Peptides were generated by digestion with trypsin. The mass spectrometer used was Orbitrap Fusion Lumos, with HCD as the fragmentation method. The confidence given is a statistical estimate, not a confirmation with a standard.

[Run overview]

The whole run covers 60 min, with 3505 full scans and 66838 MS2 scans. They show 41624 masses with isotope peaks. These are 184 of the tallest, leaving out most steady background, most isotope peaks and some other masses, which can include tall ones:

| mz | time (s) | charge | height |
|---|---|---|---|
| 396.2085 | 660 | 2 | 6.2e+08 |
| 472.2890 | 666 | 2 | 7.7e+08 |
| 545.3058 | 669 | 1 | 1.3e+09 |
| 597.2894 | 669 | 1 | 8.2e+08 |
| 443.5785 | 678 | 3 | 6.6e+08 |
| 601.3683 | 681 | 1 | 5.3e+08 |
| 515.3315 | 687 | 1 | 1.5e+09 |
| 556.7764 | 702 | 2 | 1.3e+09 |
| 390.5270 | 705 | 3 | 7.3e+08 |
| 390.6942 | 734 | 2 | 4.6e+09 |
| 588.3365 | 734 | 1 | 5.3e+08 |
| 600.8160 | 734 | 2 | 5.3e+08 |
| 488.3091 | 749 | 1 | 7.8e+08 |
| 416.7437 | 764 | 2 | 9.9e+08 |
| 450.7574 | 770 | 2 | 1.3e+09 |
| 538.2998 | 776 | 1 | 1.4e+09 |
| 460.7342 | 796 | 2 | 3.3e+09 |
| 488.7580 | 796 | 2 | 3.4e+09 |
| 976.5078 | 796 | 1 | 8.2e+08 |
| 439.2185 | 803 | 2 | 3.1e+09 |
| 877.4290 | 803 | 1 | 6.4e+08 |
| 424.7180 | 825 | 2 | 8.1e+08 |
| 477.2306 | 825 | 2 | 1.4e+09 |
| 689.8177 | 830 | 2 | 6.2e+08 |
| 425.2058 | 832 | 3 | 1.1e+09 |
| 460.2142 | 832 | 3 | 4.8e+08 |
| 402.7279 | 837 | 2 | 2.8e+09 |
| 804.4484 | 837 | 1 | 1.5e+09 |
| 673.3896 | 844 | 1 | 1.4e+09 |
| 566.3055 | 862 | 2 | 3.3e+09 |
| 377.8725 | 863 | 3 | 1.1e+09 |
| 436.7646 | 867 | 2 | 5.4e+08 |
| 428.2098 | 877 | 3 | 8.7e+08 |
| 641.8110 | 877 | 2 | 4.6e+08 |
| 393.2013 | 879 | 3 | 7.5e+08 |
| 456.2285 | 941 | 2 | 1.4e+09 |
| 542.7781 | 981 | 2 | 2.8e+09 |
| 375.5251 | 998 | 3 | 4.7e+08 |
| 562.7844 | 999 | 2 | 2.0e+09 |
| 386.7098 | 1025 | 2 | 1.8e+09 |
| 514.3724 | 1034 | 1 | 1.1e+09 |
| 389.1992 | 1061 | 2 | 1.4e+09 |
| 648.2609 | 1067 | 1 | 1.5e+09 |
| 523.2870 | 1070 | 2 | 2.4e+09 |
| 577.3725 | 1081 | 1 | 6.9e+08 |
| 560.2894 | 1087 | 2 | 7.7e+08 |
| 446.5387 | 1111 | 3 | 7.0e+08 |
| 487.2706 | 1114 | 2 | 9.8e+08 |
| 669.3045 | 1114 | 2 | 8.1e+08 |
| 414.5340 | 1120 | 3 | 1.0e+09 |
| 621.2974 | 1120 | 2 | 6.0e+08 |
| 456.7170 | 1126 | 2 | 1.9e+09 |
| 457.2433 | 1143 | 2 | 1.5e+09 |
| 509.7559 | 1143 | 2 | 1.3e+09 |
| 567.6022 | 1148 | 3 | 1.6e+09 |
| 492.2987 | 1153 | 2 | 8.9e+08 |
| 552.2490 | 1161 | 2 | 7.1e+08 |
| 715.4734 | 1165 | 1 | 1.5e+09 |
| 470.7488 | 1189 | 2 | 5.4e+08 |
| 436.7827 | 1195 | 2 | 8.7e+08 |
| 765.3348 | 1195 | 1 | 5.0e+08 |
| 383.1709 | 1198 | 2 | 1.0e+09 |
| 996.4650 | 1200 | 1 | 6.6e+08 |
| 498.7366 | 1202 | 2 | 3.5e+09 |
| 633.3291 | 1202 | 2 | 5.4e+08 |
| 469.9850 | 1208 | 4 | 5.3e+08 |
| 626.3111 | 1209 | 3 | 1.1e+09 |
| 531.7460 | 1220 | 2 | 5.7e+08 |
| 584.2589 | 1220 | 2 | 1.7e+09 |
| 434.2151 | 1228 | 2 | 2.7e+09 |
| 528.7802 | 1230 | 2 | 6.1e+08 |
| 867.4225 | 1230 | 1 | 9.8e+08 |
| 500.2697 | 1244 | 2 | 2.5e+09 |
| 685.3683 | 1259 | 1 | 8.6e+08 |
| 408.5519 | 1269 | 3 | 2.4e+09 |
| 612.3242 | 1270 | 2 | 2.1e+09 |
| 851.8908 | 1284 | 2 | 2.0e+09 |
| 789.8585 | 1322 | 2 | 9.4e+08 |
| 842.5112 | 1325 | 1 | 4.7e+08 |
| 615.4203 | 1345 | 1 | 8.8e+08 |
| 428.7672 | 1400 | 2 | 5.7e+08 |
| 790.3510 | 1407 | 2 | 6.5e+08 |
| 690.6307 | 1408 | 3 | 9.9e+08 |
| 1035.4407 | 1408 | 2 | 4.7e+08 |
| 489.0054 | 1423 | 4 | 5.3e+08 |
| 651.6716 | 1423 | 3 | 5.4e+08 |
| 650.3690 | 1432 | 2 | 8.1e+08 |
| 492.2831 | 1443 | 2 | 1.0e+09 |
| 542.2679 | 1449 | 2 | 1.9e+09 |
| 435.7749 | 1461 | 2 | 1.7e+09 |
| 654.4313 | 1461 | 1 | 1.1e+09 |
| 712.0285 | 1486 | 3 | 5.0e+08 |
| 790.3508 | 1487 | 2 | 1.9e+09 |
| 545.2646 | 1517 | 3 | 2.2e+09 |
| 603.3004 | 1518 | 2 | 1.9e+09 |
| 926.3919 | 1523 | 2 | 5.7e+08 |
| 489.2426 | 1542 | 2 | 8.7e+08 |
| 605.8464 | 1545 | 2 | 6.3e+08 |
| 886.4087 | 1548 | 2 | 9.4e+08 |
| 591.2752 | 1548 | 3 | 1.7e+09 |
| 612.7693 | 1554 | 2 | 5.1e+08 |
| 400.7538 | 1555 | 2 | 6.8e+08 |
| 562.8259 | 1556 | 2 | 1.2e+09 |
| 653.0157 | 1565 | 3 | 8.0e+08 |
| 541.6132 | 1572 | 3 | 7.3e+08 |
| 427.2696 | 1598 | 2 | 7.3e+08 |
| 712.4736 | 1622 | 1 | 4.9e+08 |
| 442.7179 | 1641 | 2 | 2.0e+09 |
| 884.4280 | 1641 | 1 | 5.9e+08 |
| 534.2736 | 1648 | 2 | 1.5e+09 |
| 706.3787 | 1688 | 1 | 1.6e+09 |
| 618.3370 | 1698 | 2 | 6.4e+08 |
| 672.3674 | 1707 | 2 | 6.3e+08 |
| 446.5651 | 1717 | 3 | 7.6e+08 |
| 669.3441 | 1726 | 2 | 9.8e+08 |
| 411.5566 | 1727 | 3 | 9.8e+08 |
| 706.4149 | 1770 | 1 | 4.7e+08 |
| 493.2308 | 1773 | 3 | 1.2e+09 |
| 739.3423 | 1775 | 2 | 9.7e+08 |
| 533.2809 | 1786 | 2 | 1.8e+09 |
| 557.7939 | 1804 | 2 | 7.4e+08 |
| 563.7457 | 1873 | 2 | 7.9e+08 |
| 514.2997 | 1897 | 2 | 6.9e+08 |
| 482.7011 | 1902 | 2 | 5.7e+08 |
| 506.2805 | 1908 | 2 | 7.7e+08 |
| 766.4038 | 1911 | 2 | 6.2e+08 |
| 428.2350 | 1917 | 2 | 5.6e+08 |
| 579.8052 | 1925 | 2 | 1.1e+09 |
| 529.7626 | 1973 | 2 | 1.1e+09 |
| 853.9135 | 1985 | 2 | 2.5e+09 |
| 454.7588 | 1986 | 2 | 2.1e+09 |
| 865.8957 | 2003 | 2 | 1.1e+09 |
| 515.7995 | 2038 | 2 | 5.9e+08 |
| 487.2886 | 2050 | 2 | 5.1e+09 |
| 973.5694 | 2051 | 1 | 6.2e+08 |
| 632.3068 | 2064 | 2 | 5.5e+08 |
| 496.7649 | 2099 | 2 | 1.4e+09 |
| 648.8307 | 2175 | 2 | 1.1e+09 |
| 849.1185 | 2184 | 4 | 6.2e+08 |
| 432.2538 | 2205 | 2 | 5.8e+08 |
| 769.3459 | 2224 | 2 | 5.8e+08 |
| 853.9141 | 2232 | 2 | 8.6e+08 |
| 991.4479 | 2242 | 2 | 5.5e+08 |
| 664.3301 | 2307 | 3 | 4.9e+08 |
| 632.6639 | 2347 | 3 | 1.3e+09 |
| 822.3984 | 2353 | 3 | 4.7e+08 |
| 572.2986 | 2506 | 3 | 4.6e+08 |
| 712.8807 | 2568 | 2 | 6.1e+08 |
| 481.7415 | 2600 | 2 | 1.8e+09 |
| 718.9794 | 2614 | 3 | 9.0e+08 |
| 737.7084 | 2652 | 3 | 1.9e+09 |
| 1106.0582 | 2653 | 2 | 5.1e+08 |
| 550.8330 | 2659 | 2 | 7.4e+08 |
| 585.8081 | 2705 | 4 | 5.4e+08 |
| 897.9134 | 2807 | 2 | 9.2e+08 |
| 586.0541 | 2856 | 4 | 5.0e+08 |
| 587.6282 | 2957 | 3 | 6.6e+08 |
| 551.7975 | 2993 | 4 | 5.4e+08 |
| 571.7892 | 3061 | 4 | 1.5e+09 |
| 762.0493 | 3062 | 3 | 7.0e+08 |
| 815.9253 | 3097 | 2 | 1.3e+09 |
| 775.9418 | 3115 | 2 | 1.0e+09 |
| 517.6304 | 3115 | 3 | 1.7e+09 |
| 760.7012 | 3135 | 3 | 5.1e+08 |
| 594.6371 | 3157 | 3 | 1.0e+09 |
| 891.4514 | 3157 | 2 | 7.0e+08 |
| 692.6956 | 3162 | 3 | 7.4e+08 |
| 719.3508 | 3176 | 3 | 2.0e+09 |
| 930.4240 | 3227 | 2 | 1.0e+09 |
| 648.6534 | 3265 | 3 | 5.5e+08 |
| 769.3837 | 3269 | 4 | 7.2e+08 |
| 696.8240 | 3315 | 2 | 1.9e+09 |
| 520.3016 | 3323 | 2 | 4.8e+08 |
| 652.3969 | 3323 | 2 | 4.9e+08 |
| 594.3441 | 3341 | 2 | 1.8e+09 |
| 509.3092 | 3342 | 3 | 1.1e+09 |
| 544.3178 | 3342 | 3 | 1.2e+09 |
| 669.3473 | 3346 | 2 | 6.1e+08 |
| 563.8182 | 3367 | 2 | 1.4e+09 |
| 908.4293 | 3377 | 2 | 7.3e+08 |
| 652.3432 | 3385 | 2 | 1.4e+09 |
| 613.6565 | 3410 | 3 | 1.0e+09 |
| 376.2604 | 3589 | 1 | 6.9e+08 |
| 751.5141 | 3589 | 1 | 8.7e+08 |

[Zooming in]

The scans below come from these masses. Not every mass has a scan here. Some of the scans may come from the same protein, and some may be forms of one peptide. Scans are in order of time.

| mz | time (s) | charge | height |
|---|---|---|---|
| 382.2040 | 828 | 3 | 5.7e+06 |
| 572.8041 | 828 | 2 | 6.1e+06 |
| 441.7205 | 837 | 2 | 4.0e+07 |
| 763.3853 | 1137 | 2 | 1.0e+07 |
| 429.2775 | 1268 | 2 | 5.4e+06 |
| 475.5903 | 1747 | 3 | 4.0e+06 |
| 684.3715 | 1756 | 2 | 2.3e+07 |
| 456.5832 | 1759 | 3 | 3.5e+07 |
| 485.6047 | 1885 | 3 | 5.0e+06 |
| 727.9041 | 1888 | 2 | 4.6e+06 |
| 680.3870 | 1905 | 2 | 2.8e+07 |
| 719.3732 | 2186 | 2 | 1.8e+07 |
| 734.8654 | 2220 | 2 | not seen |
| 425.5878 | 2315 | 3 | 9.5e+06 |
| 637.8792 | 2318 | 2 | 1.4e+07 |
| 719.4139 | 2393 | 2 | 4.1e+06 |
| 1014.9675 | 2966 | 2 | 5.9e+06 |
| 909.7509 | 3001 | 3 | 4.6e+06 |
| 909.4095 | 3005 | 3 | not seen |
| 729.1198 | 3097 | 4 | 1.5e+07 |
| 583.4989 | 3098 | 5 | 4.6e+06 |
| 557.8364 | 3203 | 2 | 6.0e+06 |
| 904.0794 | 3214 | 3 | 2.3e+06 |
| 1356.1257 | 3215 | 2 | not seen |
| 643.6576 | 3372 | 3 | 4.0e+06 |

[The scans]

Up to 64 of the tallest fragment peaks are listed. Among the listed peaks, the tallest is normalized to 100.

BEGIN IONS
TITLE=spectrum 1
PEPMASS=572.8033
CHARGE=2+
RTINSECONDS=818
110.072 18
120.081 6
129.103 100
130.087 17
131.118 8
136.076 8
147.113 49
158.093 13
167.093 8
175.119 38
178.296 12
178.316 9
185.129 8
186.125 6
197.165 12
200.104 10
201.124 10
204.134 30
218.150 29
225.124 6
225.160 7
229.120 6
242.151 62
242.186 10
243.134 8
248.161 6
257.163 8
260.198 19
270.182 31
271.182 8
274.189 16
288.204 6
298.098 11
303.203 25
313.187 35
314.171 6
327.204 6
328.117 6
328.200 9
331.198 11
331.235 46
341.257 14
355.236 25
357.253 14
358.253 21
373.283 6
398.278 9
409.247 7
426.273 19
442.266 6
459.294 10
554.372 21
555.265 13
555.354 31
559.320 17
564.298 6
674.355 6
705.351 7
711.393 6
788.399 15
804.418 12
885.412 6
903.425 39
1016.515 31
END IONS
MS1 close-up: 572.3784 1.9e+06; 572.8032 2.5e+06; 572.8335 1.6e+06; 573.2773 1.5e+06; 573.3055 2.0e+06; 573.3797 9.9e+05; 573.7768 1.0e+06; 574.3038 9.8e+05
Ion assignments: 158.093 -> y1-NH3 | 175.119 -> y1 | 225.160 -> b2-NH3 | 242.186 -> b2 | 257.163 -> y2-NH3 | 274.189 -> y2 | 559.320 -> y5 | 564.298 -> precursor-NH3^2 | 674.355 -> y6 | 788.399 -> y7 | 885.412 -> y8-H2O | 903.425 -> y8 | 1016.515 -> y9
Sequence: KLDNN[Deamidated]GVEVR (confidence 0.98)

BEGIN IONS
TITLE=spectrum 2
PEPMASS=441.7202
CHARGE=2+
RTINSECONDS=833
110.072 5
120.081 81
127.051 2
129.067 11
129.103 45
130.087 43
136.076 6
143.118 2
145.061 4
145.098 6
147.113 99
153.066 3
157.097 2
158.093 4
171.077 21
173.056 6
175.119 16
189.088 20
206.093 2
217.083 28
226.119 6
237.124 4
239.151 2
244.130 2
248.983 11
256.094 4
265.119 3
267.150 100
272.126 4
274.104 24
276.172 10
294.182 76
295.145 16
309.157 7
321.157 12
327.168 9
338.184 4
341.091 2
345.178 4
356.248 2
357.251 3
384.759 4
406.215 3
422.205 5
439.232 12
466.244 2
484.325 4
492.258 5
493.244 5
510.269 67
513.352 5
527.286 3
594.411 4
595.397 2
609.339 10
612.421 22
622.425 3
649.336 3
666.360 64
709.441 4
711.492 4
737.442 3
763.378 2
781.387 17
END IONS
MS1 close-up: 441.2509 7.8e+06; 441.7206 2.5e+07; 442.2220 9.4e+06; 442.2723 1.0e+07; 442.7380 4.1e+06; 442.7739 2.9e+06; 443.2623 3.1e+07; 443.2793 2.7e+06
Ion assignments: 136.076 -> immonium Y | 158.093 -> y1-NH3 | 175.119 -> y1 | 189.088 -> a2 | 217.083 -> b2 | 256.094 -> b3-H2O | 272.126 -> int. N[Deamidated]GV | 274.104 -> b3 | 321.157 -> y2-NH3 | 338.184 -> y2 | 422.205 -> y3-NH3 | 439.232 -> y3 | 492.258 -> y4-H2O | 493.244 -> y4-NH3 | 510.269 -> y4 | 609.339 -> y5 | 649.336 -> y6-NH3 | 666.360 -> y6 | 763.378 -> y7-H2O | 781.387 -> y7
Sequence: TN[Deamidated]GVATYR (confidence 0.99)

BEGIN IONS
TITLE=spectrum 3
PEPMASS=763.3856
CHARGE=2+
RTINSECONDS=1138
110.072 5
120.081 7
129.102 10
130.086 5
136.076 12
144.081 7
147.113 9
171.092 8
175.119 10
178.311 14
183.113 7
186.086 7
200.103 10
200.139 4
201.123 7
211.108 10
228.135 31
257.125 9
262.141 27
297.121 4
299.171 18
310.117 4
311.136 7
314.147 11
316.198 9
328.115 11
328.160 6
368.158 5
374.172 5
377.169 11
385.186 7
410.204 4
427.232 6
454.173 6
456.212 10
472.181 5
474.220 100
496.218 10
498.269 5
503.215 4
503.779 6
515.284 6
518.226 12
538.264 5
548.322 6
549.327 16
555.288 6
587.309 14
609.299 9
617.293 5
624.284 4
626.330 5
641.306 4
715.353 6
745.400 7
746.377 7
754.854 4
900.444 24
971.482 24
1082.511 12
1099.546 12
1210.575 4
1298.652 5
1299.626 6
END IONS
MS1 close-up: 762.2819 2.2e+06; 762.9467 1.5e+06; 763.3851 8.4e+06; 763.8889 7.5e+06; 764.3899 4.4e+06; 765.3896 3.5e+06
Ion assignments: 129.102 -> y1-H2O | 130.086 -> y1-NH3 | 147.113 -> y1 | 186.086 -> int. NA | 200.103 -> int. AQ | 200.139 -> a2 | 211.108 -> b2-NH3 | 228.135 -> b2 | 257.125 -> int. QQ | 262.141 -> y2 | 299.171 -> b3 | 314.147 -> int. NAQ | 328.115 -> int. PDD | 377.169 -> y3 | 385.186 -> int. QQAG | 410.204 -> b4-NH3 | 427.232 -> b4 | 456.212 -> y4-H2O | 474.220 -> y4 | 538.264 -> b5-NH3 | 555.288 -> b5 | 587.309 -> y5 | 609.299 -> b6-NH3 | 626.330 -> b6 | 641.306 -> y12-NH3^2 | 715.353 -> y6 | 900.444 -> y8 | 971.482 -> y9 | 1082.511 -> y10-NH3 | 1099.546 -> y10 | 1210.575 -> y11-NH3 | 1298.652 -> y12
Sequence: LNAQQAGQQLPDDK (confidence 0.99)

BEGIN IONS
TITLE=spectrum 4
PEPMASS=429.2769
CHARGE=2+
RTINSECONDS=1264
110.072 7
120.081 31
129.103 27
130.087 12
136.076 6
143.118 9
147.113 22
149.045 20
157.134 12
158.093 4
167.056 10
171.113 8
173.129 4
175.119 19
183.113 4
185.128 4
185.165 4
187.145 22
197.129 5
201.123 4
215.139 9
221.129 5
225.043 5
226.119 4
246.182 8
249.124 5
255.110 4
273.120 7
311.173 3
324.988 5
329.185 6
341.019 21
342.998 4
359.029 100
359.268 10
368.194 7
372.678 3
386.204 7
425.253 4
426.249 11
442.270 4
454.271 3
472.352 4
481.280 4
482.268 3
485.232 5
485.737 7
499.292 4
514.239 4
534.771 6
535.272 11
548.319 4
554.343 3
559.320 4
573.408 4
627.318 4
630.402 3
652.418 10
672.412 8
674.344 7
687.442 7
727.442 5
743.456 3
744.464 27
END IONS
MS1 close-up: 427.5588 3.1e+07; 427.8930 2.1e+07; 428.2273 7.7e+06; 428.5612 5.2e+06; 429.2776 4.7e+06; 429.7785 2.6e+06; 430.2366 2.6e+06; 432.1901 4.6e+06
Ion assignments: 129.103 -> y1-H2O | 130.087 -> y1-NH3 | 143.118 -> a2 | 147.113 -> y1 | 171.113 -> b2 | 246.182 -> y2 | 255.110 -> int. GNT-H2O | 273.120 -> int. GNT | 311.173 -> int. NTI-H2O | 329.185 -> int. NTI | 359.268 -> y3 | 368.194 -> b4-H2O | 386.204 -> b4 | 442.270 -> int. NTIL | 472.352 -> y4 | 481.280 -> b5-H2O | 482.268 -> b5-NH3 | 499.292 -> b5 | 687.442 -> y6 | 727.442 -> y7-NH3 | 744.464 -> y7
Sequence: LGNTILVK (confidence 0.99)

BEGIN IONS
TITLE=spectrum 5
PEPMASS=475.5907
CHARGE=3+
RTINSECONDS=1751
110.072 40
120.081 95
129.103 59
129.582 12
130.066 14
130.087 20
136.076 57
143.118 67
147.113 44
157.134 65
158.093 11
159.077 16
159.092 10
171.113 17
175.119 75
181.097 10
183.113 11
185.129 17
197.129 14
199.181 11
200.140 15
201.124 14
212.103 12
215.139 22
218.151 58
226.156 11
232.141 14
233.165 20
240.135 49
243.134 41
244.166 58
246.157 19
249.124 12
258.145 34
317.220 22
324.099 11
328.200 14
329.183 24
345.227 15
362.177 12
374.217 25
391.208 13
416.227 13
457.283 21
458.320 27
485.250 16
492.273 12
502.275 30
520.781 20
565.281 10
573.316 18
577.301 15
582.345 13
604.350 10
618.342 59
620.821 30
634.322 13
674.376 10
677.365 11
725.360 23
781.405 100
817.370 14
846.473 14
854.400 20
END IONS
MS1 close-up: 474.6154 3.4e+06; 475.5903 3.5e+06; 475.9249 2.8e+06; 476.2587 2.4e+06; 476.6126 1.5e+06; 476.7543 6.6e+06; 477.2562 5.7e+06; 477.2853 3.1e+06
Ion assignments: 110.072 -> immonium H | 120.081 -> immonium F | 129.103 -> y1-H2O | 130.087 -> y1-NH3 | 147.113 -> y1 | 157.134 -> a2 | 185.129 -> b2 | 226.156 -> y2-H2O | 244.166 -> y2 | 520.781 -> y9^2 | 577.301 -> y5 | 620.821 -> y11^2 | 677.365 -> y12^2 | 846.473 -> y8
Sequence: ALAEH[Carbamidomethyl]GIVFGEPK (confidence 0.50) / ALAE[Carbamidomethyl]HGIVFGEPK (confidence 0.20) / another sequence or form (confidence 0.30)
The fragments leave the site open.

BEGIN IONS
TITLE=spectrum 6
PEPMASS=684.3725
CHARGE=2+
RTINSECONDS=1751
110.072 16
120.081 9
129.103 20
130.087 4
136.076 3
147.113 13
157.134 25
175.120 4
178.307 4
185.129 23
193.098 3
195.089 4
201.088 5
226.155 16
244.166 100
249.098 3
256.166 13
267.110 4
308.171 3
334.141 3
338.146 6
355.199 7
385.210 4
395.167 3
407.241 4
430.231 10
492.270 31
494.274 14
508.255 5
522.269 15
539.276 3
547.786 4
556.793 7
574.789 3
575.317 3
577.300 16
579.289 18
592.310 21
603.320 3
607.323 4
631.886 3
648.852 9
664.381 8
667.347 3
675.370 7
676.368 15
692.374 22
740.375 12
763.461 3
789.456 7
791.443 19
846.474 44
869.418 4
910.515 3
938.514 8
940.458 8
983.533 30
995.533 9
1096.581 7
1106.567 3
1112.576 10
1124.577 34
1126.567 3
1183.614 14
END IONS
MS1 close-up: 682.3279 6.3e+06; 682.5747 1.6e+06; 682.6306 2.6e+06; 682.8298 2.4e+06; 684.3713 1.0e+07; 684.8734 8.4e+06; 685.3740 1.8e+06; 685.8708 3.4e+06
Ion assignments: 110.072 -> immonium H | 120.081 -> immonium F | 129.103 -> y1-H2O | 130.087 -> y1-NH3 | 147.113 -> y1 | 157.134 -> a2 | 185.129 -> b2 | 195.089 -> int. HG | 201.088 -> int. AE | 226.155 -> y2-H2O | 244.166 -> y2 | 249.098 -> int. EH-H2O | 256.166 -> b3 | 267.110 -> int. EH | 308.171 -> int. HGI | 334.141 -> int. FGE | 338.146 -> int. AEH | 355.199 -> y3-H2O | 385.210 -> b4 | 395.167 -> int. AEHG | 407.241 -> int. HGIV | 430.231 -> y4 | 492.270 -> y9^2 | 494.274 -> a5 | 522.269 -> b5 | 547.786 -> y10-H2O^2 | 556.793 -> y10^2 | 577.300 -> y5 | 579.289 -> b6 | 592.310 -> y11^2 | 648.852 -> y12^2 | 664.381 -> a7 | 675.370 -> precursor-H2O^2 | 676.368 -> y6 | 692.374 -> b7 | 789.456 -> y7 | 791.443 -> b8 | 846.474 -> y8 | 910.515 -> a9 | 938.514 -> b9 | 983.533 -> y9 | 995.533 -> b10 | 1096.581 -> a11 | 1106.567 -> b11-H2O | 1112.576 -> y10 | 1124.577 -> b11 | 1183.614 -> y11
Sequence: ALAEHGIVFGEPK (confidence 0.99)

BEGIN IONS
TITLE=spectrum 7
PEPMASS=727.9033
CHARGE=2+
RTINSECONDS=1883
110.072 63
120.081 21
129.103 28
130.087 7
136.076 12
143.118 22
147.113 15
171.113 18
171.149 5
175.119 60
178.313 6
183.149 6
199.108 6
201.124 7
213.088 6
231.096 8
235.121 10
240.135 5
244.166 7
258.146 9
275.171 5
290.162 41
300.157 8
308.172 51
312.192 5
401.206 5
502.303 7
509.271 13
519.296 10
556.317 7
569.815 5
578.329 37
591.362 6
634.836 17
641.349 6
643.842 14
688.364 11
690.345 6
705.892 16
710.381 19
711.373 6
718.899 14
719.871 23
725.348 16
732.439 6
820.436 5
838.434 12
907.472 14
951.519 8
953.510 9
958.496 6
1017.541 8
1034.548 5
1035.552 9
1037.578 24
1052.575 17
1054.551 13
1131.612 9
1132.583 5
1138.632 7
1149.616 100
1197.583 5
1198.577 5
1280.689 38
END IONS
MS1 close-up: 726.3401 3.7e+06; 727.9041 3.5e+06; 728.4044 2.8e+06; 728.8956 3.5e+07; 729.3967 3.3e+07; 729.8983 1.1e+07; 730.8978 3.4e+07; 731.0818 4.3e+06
Ion assignments: 143.118 -> a2 | 171.113 -> b2 | 175.119 -> y1 | 300.157 -> b3 | 312.192 -> int. TPL | 401.206 -> b4 | 502.303 -> y4 | 519.296 -> y9-NH3^2 | 569.815 -> y10-NH3^2 | 578.329 -> y10^2 | 688.364 -> y6 | 718.899 -> precursor-H2O^2 | 953.510 -> b9 | 1035.552 -> b10-NH3 | 1037.578 -> y9-NH3 | 1052.575 -> b10 | 1138.632 -> y10-NH3 | 1280.689 -> b12
Sequence: GLETPLRGEVLDR (confidence 0.99)
Another precursor seems to contribute: GIHPTIISESFQK/2 at m/z 728.90, with 147.113 -> y1 | 275.171 -> y2 | 308.172 -> b3 | 509.271 -> y4 | 725.348 -> y6 | 732.439 -> b7 | 838.434 -> y7 | 951.519 -> y8 | 1149.616 -> y10

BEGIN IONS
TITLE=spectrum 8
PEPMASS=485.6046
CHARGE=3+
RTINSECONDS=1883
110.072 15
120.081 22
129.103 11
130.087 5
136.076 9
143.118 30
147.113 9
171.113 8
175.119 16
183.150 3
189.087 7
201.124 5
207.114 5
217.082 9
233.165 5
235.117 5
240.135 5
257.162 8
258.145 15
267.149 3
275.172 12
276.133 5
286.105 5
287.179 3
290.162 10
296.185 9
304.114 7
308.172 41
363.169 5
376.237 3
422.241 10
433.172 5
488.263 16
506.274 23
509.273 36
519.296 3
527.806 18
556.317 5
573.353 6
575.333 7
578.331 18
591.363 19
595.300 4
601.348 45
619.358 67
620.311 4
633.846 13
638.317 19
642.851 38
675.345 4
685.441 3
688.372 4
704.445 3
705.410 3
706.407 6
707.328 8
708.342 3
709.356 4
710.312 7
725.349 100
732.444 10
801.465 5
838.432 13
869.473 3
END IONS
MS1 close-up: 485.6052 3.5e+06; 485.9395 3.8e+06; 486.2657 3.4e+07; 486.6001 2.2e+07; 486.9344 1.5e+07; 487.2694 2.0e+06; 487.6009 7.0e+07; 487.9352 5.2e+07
Same neutral mass as scan 7, in a different charge state and at about the same time. Recurring here: that scan's b2, y1 and y10^2.
Ion assignments: 143.118 -> a2 | 171.113 -> b2 | 175.119 -> y1 | 519.296 -> y9-NH3^2 | 527.806 -> y9^2 | 578.331 -> y10^2 | 633.846 -> y11-H2O^2 | 642.851 -> y11^2
Sequence: GLETPLRGEVLDR (confidence 0.90)

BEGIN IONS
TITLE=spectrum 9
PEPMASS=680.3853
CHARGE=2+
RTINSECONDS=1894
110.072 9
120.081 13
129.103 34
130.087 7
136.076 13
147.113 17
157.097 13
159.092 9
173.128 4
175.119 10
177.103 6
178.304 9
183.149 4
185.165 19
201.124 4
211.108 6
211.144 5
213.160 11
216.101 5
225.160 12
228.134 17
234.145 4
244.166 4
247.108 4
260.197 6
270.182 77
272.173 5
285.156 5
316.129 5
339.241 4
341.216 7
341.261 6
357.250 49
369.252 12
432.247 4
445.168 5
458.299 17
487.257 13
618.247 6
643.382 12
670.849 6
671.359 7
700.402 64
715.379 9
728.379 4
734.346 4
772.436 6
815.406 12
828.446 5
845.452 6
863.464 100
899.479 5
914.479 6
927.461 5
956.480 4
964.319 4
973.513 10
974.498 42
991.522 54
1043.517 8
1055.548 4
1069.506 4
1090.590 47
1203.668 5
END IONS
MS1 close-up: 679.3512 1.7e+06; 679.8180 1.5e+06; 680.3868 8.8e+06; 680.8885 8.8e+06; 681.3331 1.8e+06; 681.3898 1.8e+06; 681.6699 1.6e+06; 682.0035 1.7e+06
Ion assignments: 129.103 -> a2 | 130.087 -> y1-NH3 | 136.076 -> immonium Y | 147.113 -> y1 | 157.097 -> b2 | 183.149 -> int. PL-CO | 185.165 -> int. VI-CO | 211.144 -> int. PL | 213.160 -> int. VI | 228.134 -> int. VQ | 260.197 -> y2 | 270.182 -> b3 | 339.241 -> y3-H2O | 357.250 -> y3 | 369.252 -> b4 | 458.299 -> y4 | 487.257 -> y9-H2O^2 | 643.382 -> y6 | 700.402 -> y7 | 845.452 -> y8-H2O | 863.464 -> y8 | 973.513 -> y9-H2O | 974.498 -> y9-NH3 | 991.522 -> y9 | 1090.590 -> y10 | 1203.668 -> y11
Sequence: GVIVQYGGQTPLK (confidence 0.99)

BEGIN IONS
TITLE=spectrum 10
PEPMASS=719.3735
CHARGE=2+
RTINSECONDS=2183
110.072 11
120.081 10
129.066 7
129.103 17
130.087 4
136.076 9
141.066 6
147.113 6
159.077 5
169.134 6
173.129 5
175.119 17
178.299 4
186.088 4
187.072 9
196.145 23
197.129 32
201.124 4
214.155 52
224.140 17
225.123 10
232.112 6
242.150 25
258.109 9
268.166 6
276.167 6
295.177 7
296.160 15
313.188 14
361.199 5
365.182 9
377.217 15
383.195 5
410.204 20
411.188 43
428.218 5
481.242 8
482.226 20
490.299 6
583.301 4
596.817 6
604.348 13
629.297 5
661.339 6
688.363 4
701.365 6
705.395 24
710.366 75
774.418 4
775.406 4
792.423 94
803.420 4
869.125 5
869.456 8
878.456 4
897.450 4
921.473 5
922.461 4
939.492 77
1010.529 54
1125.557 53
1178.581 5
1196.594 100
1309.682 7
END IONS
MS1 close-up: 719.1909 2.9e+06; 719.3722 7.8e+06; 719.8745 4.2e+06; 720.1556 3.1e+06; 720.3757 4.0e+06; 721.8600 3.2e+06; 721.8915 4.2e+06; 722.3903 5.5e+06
Ion assignments: 120.081 -> immonium F | 159.077 -> int. AD-CO | 175.119 -> y1 | 187.072 -> int. AD | 214.155 -> a2 | 224.140 -> b2-H2O | 225.123 -> b2-NH3 | 242.150 -> b2 | 258.109 -> int. ADA | 276.167 -> y2 | 295.177 -> b3-H2O | 296.160 -> b3-NH3 | 313.188 -> b3 | 377.217 -> y3 | 410.204 -> b4-H2O | 411.188 -> b4-NH3 | 428.218 -> b4 | 481.242 -> b5-H2O | 482.226 -> b5-NH3 | 490.299 -> y4 | 604.348 -> y5 | 629.297 -> b6-NH3 | 688.363 -> y6-NH3 | 705.395 -> y6 | 710.366 -> precursor-H2O^2 | 774.418 -> y7-H2O | 792.423 -> y7 | 921.473 -> y8-H2O | 922.461 -> y8-NH3 | 939.492 -> y8 | 1010.529 -> y9 | 1125.557 -> y10 | 1178.581 -> y11-H2O | 1196.594 -> y11 | 1309.682 -> y12
Sequence: QLADAFSTNITTR (confidence 0.99)

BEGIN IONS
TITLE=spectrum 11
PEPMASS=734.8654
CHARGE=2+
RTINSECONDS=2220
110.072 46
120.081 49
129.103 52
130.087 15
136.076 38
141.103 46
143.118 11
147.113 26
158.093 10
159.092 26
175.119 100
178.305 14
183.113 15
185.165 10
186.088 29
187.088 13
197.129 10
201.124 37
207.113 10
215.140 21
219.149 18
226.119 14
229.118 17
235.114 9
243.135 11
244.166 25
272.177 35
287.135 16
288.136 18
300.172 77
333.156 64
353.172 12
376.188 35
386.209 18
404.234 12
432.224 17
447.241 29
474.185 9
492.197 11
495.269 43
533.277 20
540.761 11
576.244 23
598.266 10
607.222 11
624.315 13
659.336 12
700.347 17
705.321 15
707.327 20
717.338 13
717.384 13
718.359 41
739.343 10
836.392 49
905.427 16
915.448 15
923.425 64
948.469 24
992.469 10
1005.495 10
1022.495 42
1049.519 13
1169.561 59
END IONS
Ion assignments: 110.072 -> immonium H | 120.081 -> immonium F | 129.103 -> y1-H2O | 130.087 -> y1-NH3 | 147.113 -> y1 | 159.092 -> immonium W | 272.177 -> a2 | 300.172 -> b2 | 447.241 -> b3 | 495.269 -> y4 | 576.244 -> int. PN[Deamidated]EPH | 624.315 -> y5 | 739.343 -> y6 | 836.392 -> y7 | 923.425 -> y8 | 1022.495 -> y9 | 1169.561 -> y10
Sequence: IWFVSPN[Deamidated]EPHNK (confidence 0.98)

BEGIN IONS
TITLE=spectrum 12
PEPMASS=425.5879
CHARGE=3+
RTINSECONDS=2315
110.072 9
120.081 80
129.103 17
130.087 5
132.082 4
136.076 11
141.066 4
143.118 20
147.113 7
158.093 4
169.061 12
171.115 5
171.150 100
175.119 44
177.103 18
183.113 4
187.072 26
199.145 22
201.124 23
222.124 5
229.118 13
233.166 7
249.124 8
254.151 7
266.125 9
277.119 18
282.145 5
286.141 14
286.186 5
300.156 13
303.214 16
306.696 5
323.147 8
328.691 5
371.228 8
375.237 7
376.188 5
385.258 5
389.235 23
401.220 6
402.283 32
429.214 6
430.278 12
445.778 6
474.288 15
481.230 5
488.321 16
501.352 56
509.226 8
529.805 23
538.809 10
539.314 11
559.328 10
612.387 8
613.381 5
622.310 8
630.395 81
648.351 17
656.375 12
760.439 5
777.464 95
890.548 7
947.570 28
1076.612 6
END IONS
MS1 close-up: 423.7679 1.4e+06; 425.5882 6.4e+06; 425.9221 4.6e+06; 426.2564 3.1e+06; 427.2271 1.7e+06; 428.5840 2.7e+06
Ion assignments: 120.081 -> immonium F | 143.118 -> int. GL-CO | 158.093 -> y1-NH3 | 169.061 -> int. EG-H2O | 171.115 -> int. GL | 171.150 -> a2 | 175.119 -> y1 | 187.072 -> int. EG | 199.145 -> b2 | 201.124 -> int. VE-CO | 229.118 -> int. VE | 249.124 -> int. FE-CO | 277.119 -> int. FE | 282.145 -> int. EGL-H2O | 286.141 -> int. VEG | 286.186 -> y2-NH3 | 300.156 -> int. EGL | 303.214 -> y2 | 306.696 -> y5-H2O^2 | 376.188 -> int. FEV | 385.258 -> y3-NH3 | 389.235 -> y6^2 | 402.283 -> y3 | 445.778 -> y7^2 | 474.288 -> y8^2 | 501.352 -> y4 | 529.805 -> y9-H2O^2 | 538.809 -> y9^2 | 539.314 -> y9^2 isotope | 612.387 -> y5-H2O | 630.395 -> y5 | 760.439 -> y6-NH3 | 777.464 -> y6 | 890.548 -> y7 | 947.570 -> y8 | 1076.612 -> y9
Sequence: VVEGLFEVVKR (confidence 0.99)

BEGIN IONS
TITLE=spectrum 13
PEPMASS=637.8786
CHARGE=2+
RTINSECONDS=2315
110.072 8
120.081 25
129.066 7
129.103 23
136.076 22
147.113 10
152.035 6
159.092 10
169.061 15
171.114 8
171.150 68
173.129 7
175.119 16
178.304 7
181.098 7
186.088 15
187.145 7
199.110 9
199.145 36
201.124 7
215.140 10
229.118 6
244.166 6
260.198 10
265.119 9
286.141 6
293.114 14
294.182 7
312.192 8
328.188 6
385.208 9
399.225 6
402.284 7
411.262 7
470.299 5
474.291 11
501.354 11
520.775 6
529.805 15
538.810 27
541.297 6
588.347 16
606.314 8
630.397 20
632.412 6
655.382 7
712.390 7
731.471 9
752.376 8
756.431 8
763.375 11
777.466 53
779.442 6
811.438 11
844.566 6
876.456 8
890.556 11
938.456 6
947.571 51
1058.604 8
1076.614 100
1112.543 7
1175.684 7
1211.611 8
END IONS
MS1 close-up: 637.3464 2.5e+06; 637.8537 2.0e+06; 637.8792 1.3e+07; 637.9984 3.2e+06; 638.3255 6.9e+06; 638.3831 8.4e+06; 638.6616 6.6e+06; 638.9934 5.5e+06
Same neutral mass as scan 12, in a different charge state and at about the same time. Recurring here: scan 12's y4, y5, y6, y7, y8, y8^2, y9 and y9^2.
Ion assignments: 120.081 -> immonium F | 171.114 -> int. GL | 171.150 -> a2 | 175.119 -> y1 | 199.145 -> b2 | 201.124 -> int. VE-CO | 229.118 -> int. VE | 286.141 -> int. VEG | 328.188 -> b3 | 385.208 -> b4 | 399.225 -> int. VEGL | 402.284 -> y3 | 474.291 -> y8^2 | 501.354 -> y4 | 529.805 -> y9-H2O^2 | 538.810 -> y9^2 | 588.347 -> y10^2 | 630.397 -> y5 | 777.466 -> y6 | 890.556 -> y7 | 947.571 -> y8 | 1058.604 -> y9-H2O | 1076.614 -> y9 | 1175.684 -> y10
Sequence: VVEGLFEVVKR (confidence 0.99)

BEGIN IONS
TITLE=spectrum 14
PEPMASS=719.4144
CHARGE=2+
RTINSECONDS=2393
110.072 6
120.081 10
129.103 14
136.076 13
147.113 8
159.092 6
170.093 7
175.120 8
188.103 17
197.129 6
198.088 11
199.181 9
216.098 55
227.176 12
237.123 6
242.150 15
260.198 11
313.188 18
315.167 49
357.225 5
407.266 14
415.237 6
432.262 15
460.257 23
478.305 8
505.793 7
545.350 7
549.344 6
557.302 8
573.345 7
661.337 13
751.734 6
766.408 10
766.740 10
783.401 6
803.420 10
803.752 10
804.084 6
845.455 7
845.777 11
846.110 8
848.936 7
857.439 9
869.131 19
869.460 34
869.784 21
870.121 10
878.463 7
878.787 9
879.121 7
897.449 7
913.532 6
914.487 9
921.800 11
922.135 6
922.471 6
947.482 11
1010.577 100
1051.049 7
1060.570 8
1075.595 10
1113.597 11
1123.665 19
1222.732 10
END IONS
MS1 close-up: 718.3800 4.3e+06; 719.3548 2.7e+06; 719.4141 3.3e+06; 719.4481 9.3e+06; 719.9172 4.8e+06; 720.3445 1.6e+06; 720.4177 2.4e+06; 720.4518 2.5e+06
Ion assignments: 175.120 -> y1 | 188.103 -> a2 | 198.088 -> b2-H2O | 216.098 -> b2 | 313.188 -> int. IQA | 315.167 -> b3 | 505.793 -> y9^2 | 913.532 -> y8 | 1010.577 -> y9 | 1123.665 -> y10 | 1222.732 -> y11
Sequence: [Carbamidomethyl]-SAVLPANLIQAQR (confidence 0.35) / another sequence or form (confidence 0.65)

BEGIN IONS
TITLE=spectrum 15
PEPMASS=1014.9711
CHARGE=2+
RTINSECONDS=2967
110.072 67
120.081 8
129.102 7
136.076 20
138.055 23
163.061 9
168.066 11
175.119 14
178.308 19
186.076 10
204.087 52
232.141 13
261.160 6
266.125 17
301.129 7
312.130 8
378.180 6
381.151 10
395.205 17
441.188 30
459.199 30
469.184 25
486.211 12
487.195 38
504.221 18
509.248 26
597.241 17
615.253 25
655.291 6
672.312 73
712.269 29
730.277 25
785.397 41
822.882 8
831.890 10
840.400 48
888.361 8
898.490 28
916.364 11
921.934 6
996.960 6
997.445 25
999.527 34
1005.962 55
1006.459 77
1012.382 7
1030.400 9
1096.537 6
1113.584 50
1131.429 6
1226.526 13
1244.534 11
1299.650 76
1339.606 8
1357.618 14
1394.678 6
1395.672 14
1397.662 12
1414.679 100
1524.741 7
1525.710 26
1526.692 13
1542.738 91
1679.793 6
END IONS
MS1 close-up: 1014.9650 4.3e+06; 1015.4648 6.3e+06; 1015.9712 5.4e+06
Ion assignments: none made
Sequence: not identified

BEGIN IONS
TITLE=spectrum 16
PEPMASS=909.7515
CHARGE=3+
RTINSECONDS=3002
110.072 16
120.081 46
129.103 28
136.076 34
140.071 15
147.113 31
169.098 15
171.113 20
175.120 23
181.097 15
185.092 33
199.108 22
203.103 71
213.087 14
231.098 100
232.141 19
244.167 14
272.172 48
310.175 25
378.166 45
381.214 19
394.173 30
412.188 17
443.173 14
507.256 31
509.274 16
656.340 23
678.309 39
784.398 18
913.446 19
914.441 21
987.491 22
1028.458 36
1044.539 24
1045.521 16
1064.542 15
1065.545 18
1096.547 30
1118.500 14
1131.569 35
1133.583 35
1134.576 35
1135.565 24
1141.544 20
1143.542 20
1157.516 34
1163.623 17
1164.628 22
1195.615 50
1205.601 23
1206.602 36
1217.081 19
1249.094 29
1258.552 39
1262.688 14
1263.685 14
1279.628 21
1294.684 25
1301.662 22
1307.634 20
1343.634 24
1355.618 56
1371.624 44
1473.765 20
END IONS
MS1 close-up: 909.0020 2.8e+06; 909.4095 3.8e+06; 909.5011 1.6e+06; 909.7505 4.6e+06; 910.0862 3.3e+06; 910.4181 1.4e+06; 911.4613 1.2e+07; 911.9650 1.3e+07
Ion assignments: 120.081 -> immonium F | 129.103 -> y1-H2O | 136.076 -> immonium Y | 147.113 -> y1 | 171.113 -> int. PT-CO | 181.097 -> int. PT-H2O | 199.108 -> int. PT | 203.103 -> a2 | 213.087 -> b2-H2O | 231.098 -> b2 | 310.175 -> y2 | 378.166 -> b3 | 381.214 -> y3 | 509.274 -> y4 | 656.340 -> y5 | 678.309 -> y11^2 | 784.398 -> y6 | 913.446 -> y7 | 914.441 -> y7 isotope | 1028.458 -> y8 | 1118.500 -> y18^2 | 1157.516 -> y9 | 1258.552 -> b10 | 1307.634 -> b11-CH4SO | 1343.634 -> a11 | 1355.618 -> y11 | 1371.624 -> b11
Sequence: TEFLFM[Oxidation]DRDSLPTEDEQFQAYK selected as M+1 (confidence 0.99)

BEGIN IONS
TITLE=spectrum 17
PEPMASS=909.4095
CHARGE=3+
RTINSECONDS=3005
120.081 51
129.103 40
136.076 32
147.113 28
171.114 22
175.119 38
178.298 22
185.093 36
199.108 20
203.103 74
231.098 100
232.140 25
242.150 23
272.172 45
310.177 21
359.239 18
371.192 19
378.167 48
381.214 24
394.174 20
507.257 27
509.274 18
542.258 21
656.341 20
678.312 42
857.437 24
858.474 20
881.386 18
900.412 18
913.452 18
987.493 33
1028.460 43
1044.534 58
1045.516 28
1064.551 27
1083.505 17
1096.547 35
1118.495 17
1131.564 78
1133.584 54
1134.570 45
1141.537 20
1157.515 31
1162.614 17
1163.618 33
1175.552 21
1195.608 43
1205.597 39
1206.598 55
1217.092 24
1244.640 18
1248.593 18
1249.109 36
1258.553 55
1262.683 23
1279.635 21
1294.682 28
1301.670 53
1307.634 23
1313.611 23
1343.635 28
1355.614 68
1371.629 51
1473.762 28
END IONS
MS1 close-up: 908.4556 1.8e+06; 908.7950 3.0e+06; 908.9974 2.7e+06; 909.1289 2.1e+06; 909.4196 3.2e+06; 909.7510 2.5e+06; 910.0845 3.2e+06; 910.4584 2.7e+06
Ion assignments: 120.081 -> immonium F | 129.103 -> y1-H2O | 136.076 -> immonium Y | 147.113 -> y1 | 203.103 -> a2 | 231.098 -> b2 | 310.177 -> y2 | 378.167 -> b3 | 381.214 -> y3 | 509.274 -> y4 | 656.341 -> y5 | 678.312 -> y11^2 | 913.452 -> y7 | 1118.495 -> y18^2 | 1157.515 -> y9 | 1258.553 -> b10 | 1307.634 -> b11-CH4SO | 1343.635 -> a11 | 1355.614 -> y11 | 1371.629 -> b11
Sequence: TEFLFM[Oxidation]DRDSLPTEDEQFQAYK (confidence 0.90)

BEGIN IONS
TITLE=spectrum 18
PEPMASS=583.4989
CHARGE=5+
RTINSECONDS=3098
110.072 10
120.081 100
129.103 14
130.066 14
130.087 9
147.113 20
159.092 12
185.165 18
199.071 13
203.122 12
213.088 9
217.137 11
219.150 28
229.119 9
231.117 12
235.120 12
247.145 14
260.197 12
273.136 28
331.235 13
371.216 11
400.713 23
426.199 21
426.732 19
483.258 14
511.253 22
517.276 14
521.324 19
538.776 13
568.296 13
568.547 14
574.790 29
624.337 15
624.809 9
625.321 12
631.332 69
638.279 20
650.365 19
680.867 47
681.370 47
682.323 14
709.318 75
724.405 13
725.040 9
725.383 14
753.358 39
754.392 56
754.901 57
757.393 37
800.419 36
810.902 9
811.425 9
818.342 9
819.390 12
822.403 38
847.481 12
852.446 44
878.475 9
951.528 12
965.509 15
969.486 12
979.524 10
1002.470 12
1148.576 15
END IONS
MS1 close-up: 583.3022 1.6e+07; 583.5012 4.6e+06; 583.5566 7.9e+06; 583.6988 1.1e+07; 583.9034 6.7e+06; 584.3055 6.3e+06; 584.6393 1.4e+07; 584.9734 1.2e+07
Ion assignments: 110.072 -> immonium H | 120.081 -> immonium F | 129.103 -> y1-H2O | 130.087 -> y1-NH3 | 147.113 -> y1 | 159.092 -> immonium W | 273.136 -> a2 | 521.324 -> y4 | 650.365 -> y5 | 725.040 -> y18^3 | 757.393 -> y19^3 | 878.475 -> y7 | 979.524 -> y8
Sequence: NWVMIPHVTHFDKTDITDLEAFRK (confidence 0.90)

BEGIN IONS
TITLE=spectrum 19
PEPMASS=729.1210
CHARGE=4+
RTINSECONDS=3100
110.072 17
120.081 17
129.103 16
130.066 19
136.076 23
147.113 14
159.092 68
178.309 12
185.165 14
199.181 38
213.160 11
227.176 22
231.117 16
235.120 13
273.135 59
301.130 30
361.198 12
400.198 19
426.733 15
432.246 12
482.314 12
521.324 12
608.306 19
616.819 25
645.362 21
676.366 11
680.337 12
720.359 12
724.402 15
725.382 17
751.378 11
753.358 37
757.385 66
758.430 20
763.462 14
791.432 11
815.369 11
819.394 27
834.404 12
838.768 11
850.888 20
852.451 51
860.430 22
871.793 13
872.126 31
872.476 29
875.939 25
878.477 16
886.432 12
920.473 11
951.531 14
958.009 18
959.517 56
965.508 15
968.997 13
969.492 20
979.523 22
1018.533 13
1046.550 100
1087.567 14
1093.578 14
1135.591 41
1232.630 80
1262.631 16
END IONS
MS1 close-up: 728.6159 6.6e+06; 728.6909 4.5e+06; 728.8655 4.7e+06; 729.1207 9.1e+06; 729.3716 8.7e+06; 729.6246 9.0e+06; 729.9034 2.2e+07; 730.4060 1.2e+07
The same neutral mass as scan 18, in a different charge state and at about the same time. Shared peaks include that scan's y1, y4, y7, y8 and y19^3.
Ion assignments: 110.072 -> immonium H | 120.081 -> immonium F | 129.103 -> y1-H2O | 147.113 -> y1 | 159.092 -> immonium W | 273.135 -> a2 | 301.130 -> b2 | 400.198 -> b3 | 521.324 -> y4 | 608.306 -> b10^2 | 757.385 -> y19^3 | 838.768 -> y21^3 | 860.430 -> b7-H2O | 871.793 -> y22^3 | 872.126 -> y22^3 isotope | 878.477 -> y7 | 968.997 -> y16^2 | 969.492 -> y16^2 isotope | 979.523 -> y8 | 1018.533 -> y17^2 | 1135.591 -> y19^2
Sequence: NWVMIPHVTHFDKTDITDLEAFRK (confidence 0.90)

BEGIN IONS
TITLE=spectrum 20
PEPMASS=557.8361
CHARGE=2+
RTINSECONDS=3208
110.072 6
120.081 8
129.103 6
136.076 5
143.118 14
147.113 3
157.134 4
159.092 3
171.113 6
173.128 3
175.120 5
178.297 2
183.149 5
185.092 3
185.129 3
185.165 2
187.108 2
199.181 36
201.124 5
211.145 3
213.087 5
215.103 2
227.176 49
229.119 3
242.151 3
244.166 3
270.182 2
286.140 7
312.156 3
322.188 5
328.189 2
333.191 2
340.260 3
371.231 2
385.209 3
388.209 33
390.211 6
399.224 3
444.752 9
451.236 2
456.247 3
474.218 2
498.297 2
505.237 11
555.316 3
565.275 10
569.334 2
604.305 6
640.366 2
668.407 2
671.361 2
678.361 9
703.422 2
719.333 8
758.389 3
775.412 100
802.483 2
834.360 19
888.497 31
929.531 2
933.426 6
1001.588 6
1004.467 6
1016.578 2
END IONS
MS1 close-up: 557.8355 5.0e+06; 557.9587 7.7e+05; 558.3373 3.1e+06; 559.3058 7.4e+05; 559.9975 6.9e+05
Ion assignments: 120.081 -> immonium F | 175.120 -> y1 | 183.149 -> int. LP-CO | 199.181 -> a2 | 211.145 -> int. LP | 227.176 -> b2 | 322.188 -> y2 | 340.260 -> b3 | 388.209 -> y6^2 | 444.752 -> y7^2 | 451.236 -> y3 | 565.275 -> y4 | 678.361 -> y5 | 758.389 -> y6-NH3 | 775.412 -> y6 | 888.497 -> y7 | 1001.588 -> y8
Sequence: ILLPLNEFR (confidence 0.99)
Another precursor seems to contribute: AVDIVGIAVDDVDQSR/3 at m/z 557.96, with 171.113 -> b2 | 286.140 -> b3 | 390.211 -> y3 | 399.224 -> b4 | 498.297 -> b5 | 505.237 -> y4 | 555.316 -> b6 | 604.305 -> y5 | 719.333 -> y6 | 834.360 -> y7 | 933.426 -> y8 | 1004.467 -> y9

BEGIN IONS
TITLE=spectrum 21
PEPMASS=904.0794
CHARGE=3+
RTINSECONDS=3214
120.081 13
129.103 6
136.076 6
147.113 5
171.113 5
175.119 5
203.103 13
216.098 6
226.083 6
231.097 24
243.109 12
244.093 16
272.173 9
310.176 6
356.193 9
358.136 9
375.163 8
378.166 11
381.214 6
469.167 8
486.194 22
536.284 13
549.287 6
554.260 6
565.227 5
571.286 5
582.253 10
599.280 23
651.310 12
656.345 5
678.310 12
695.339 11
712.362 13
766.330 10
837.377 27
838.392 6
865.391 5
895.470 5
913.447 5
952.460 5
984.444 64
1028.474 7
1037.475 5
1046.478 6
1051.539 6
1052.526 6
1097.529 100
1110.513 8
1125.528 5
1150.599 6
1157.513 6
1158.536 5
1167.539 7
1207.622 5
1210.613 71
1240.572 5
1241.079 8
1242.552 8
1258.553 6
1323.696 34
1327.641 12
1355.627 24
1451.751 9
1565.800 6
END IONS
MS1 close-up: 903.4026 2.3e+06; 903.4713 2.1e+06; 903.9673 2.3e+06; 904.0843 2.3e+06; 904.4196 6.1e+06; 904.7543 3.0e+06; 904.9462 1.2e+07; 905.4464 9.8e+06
Compared with scan 17, the neutral mass is about 15.99 Da lighter. The peaks in common include scan 17's b2, b3, y1, y2, y3, y5, y7 and y9. Moved by the same mass, divided by the ion's charge: that scan's b10 to 1242.552, b11 to 1355.627, y18^2 to 1110.513.
Ion assignments: 120.081 -> immonium F | 129.103 -> y1-H2O | 136.076 -> immonium Y | 147.113 -> y1 | 203.103 -> a2 | 231.097 -> b2 | 310.176 -> y2 | 378.166 -> b3 | 381.214 -> y3 | 656.345 -> y5 | 678.310 -> b11^2 | 913.447 -> y7 | 1028.474 -> y8 | 1110.513 -> y18^2 | 1157.513 -> y9 | 1158.536 -> y19-NH3^2 | 1240.572 -> y20^2 | 1241.079 -> y20^2 isotope | 1242.552 -> b10 | 1258.553 -> y10 | 1327.641 -> a11 | 1355.627 -> b11
Sequence: TEFLFMDRDSLPTEDEQFQAYK (confidence 0.90)
Another precursor seems to contribute: NENQLIIFADDTYPR/2 at m/z 904.95, with 175.119 -> y1 | 244.093 -> b2 | 272.173 -> y2 | 358.136 -> b3 | 486.194 -> b4 | 536.284 -> y4 | 599.280 -> b5 | 651.310 -> y5 | 712.362 -> b6 | 837.377 -> y7 | 984.444 -> y8 | 1097.529 -> y9 | 1210.613 -> y10 | 1323.696 -> y11 | 1451.751 -> y12 | 1565.800 -> y13

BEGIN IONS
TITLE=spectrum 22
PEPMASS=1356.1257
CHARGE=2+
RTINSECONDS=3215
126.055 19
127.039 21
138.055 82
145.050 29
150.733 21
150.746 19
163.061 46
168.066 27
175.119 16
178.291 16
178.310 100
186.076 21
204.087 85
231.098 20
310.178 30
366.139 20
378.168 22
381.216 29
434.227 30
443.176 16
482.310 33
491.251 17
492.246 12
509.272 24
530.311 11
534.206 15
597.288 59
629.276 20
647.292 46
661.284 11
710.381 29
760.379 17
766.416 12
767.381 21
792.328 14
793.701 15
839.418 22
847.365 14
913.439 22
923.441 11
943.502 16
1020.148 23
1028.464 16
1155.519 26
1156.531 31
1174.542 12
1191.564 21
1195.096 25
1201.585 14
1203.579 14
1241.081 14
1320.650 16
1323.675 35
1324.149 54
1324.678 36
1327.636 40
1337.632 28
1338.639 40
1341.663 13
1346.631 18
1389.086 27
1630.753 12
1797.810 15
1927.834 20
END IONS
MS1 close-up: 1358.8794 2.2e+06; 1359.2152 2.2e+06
Ion assignments: 231.098 -> b2 | 310.178 -> y2 | 378.168 -> b3 | 381.216 -> y3 | 491.251 -> b4 | 492.246 -> y4-NH3 | 509.272 -> y4 | 767.381 -> y6-NH3 | 913.439 -> y7 | 1028.464 -> y8 | 1155.519 -> b9 | 1156.531 -> b19-H2O^2 | 1337.632 -> b11-H2O | 1338.639 -> b11-H2O isotope | 1346.631 -> precursor-H2O^2 | 1797.810 -> b15
Sequence: TEFLFMDRDSLPTEDEQFQAYK selected as M+1 (confidence 0.90)

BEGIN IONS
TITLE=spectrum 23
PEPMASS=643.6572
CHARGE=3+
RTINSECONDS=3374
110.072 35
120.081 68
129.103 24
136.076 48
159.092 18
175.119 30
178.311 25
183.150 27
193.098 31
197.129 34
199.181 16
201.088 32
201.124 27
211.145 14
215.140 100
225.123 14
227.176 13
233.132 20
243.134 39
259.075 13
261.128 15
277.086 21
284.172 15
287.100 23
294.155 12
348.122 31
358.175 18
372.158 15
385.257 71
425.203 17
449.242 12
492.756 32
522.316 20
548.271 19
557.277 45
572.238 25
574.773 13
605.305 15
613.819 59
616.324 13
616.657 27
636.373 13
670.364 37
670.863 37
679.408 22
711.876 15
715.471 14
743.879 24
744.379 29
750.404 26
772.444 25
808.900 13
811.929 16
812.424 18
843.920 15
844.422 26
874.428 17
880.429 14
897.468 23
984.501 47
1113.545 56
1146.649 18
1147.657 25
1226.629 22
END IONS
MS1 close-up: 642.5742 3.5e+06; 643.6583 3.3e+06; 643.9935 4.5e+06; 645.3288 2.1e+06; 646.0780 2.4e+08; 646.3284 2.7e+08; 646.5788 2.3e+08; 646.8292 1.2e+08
Ion assignments: 110.072 -> immonium H | 120.081 -> immonium F | 175.119 -> y1 | 183.150 -> int. PL-CO | 199.181 -> int. LL-CO | 201.088 -> int. AE | 211.145 -> int. PL | 215.140 -> a2 | 225.123 -> b2-H2O | 227.176 -> int. LL | 233.132 -> int. M[Oxidation]L-CO | 243.134 -> b2 | 259.075 -> int. EM[Oxidation]-H2O | 261.128 -> int. M[Oxidation]L | 277.086 -> int. EM[Oxidation] | 348.122 -> int. AEM[Oxidation] | 385.257 -> y3 | 425.203 -> b4-H2O | 449.242 -> y7^2 | 492.756 -> y8^2 | 522.316 -> y4 | 548.271 -> y9-H2O^2 | 557.277 -> y9^2 | 572.238 -> b5-H2O | 605.305 -> y10-NH3^2 | 613.819 -> y10^2 | 670.364 -> y11^2 | 670.863 -> y11^2 isotope | 711.876 -> y12-CH4SO^2 | 743.879 -> y12^2 | 744.379 -> y12^2 isotope | 750.404 -> y6 | 843.920 -> y14^2 | 844.422 -> y14^2 isotope | 897.468 -> y7 | 984.501 -> y8 | 1113.545 -> y9 | 1226.629 -> y10
Sequence: ELAEM[Oxidation]LLESFNNHPLR (confidence 0.99)

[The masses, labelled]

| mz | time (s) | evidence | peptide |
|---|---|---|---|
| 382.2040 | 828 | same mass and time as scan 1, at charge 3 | KLDNN[Deamidated]GVEVR |
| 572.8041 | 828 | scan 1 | KLDNN[Deamidated]GVEVR |
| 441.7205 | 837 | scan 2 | TN[Deamidated]GVATYR |
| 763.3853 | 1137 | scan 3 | LNAQQAGQQLPDDK |
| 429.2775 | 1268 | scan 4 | LGNTILVK |
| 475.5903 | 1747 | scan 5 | ALAEH[Carbamidomethyl]GIVFGEPK (uncertain) |
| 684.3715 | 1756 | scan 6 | ALAEHGIVFGEPK |
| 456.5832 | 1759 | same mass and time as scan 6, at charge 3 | ALAEHGIVFGEPK |
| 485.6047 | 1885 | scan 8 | GLETPLRGEVLDR |
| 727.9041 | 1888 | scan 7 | GLETPLRGEVLDR |
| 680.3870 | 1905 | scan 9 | GVIVQYGGQTPLK |
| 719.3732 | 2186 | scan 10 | QLADAFSTNITTR |
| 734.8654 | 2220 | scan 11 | IWFVSPN[Deamidated]EPHNK |
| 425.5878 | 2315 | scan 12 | VVEGLFEVVKR |
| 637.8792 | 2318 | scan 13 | VVEGLFEVVKR |
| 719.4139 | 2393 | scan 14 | [Carbamidomethyl]-SAVLPANLIQAQR (only a guess) |
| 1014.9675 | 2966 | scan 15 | unknown |
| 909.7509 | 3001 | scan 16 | TEFLFM[Oxidation]DRDSLPTEDEQFQAYK selected as M+1 |
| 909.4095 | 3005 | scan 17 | TEFLFM[Oxidation]DRDSLPTEDEQFQAYK |
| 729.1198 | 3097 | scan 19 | NWVMIPHVTHFDKTDITDLEAFRK |
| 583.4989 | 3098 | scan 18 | NWVMIPHVTHFDKTDITDLEAFRK |
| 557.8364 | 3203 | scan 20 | ILLPLNEFR |
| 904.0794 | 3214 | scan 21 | TEFLFMDRDSLPTEDEQFQAYK |
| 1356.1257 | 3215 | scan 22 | TEFLFMDRDSLPTEDEQFQAYK selected as M+1 |
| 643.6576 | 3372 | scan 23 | ELAEM[Oxidation]LLESFNNHPLR |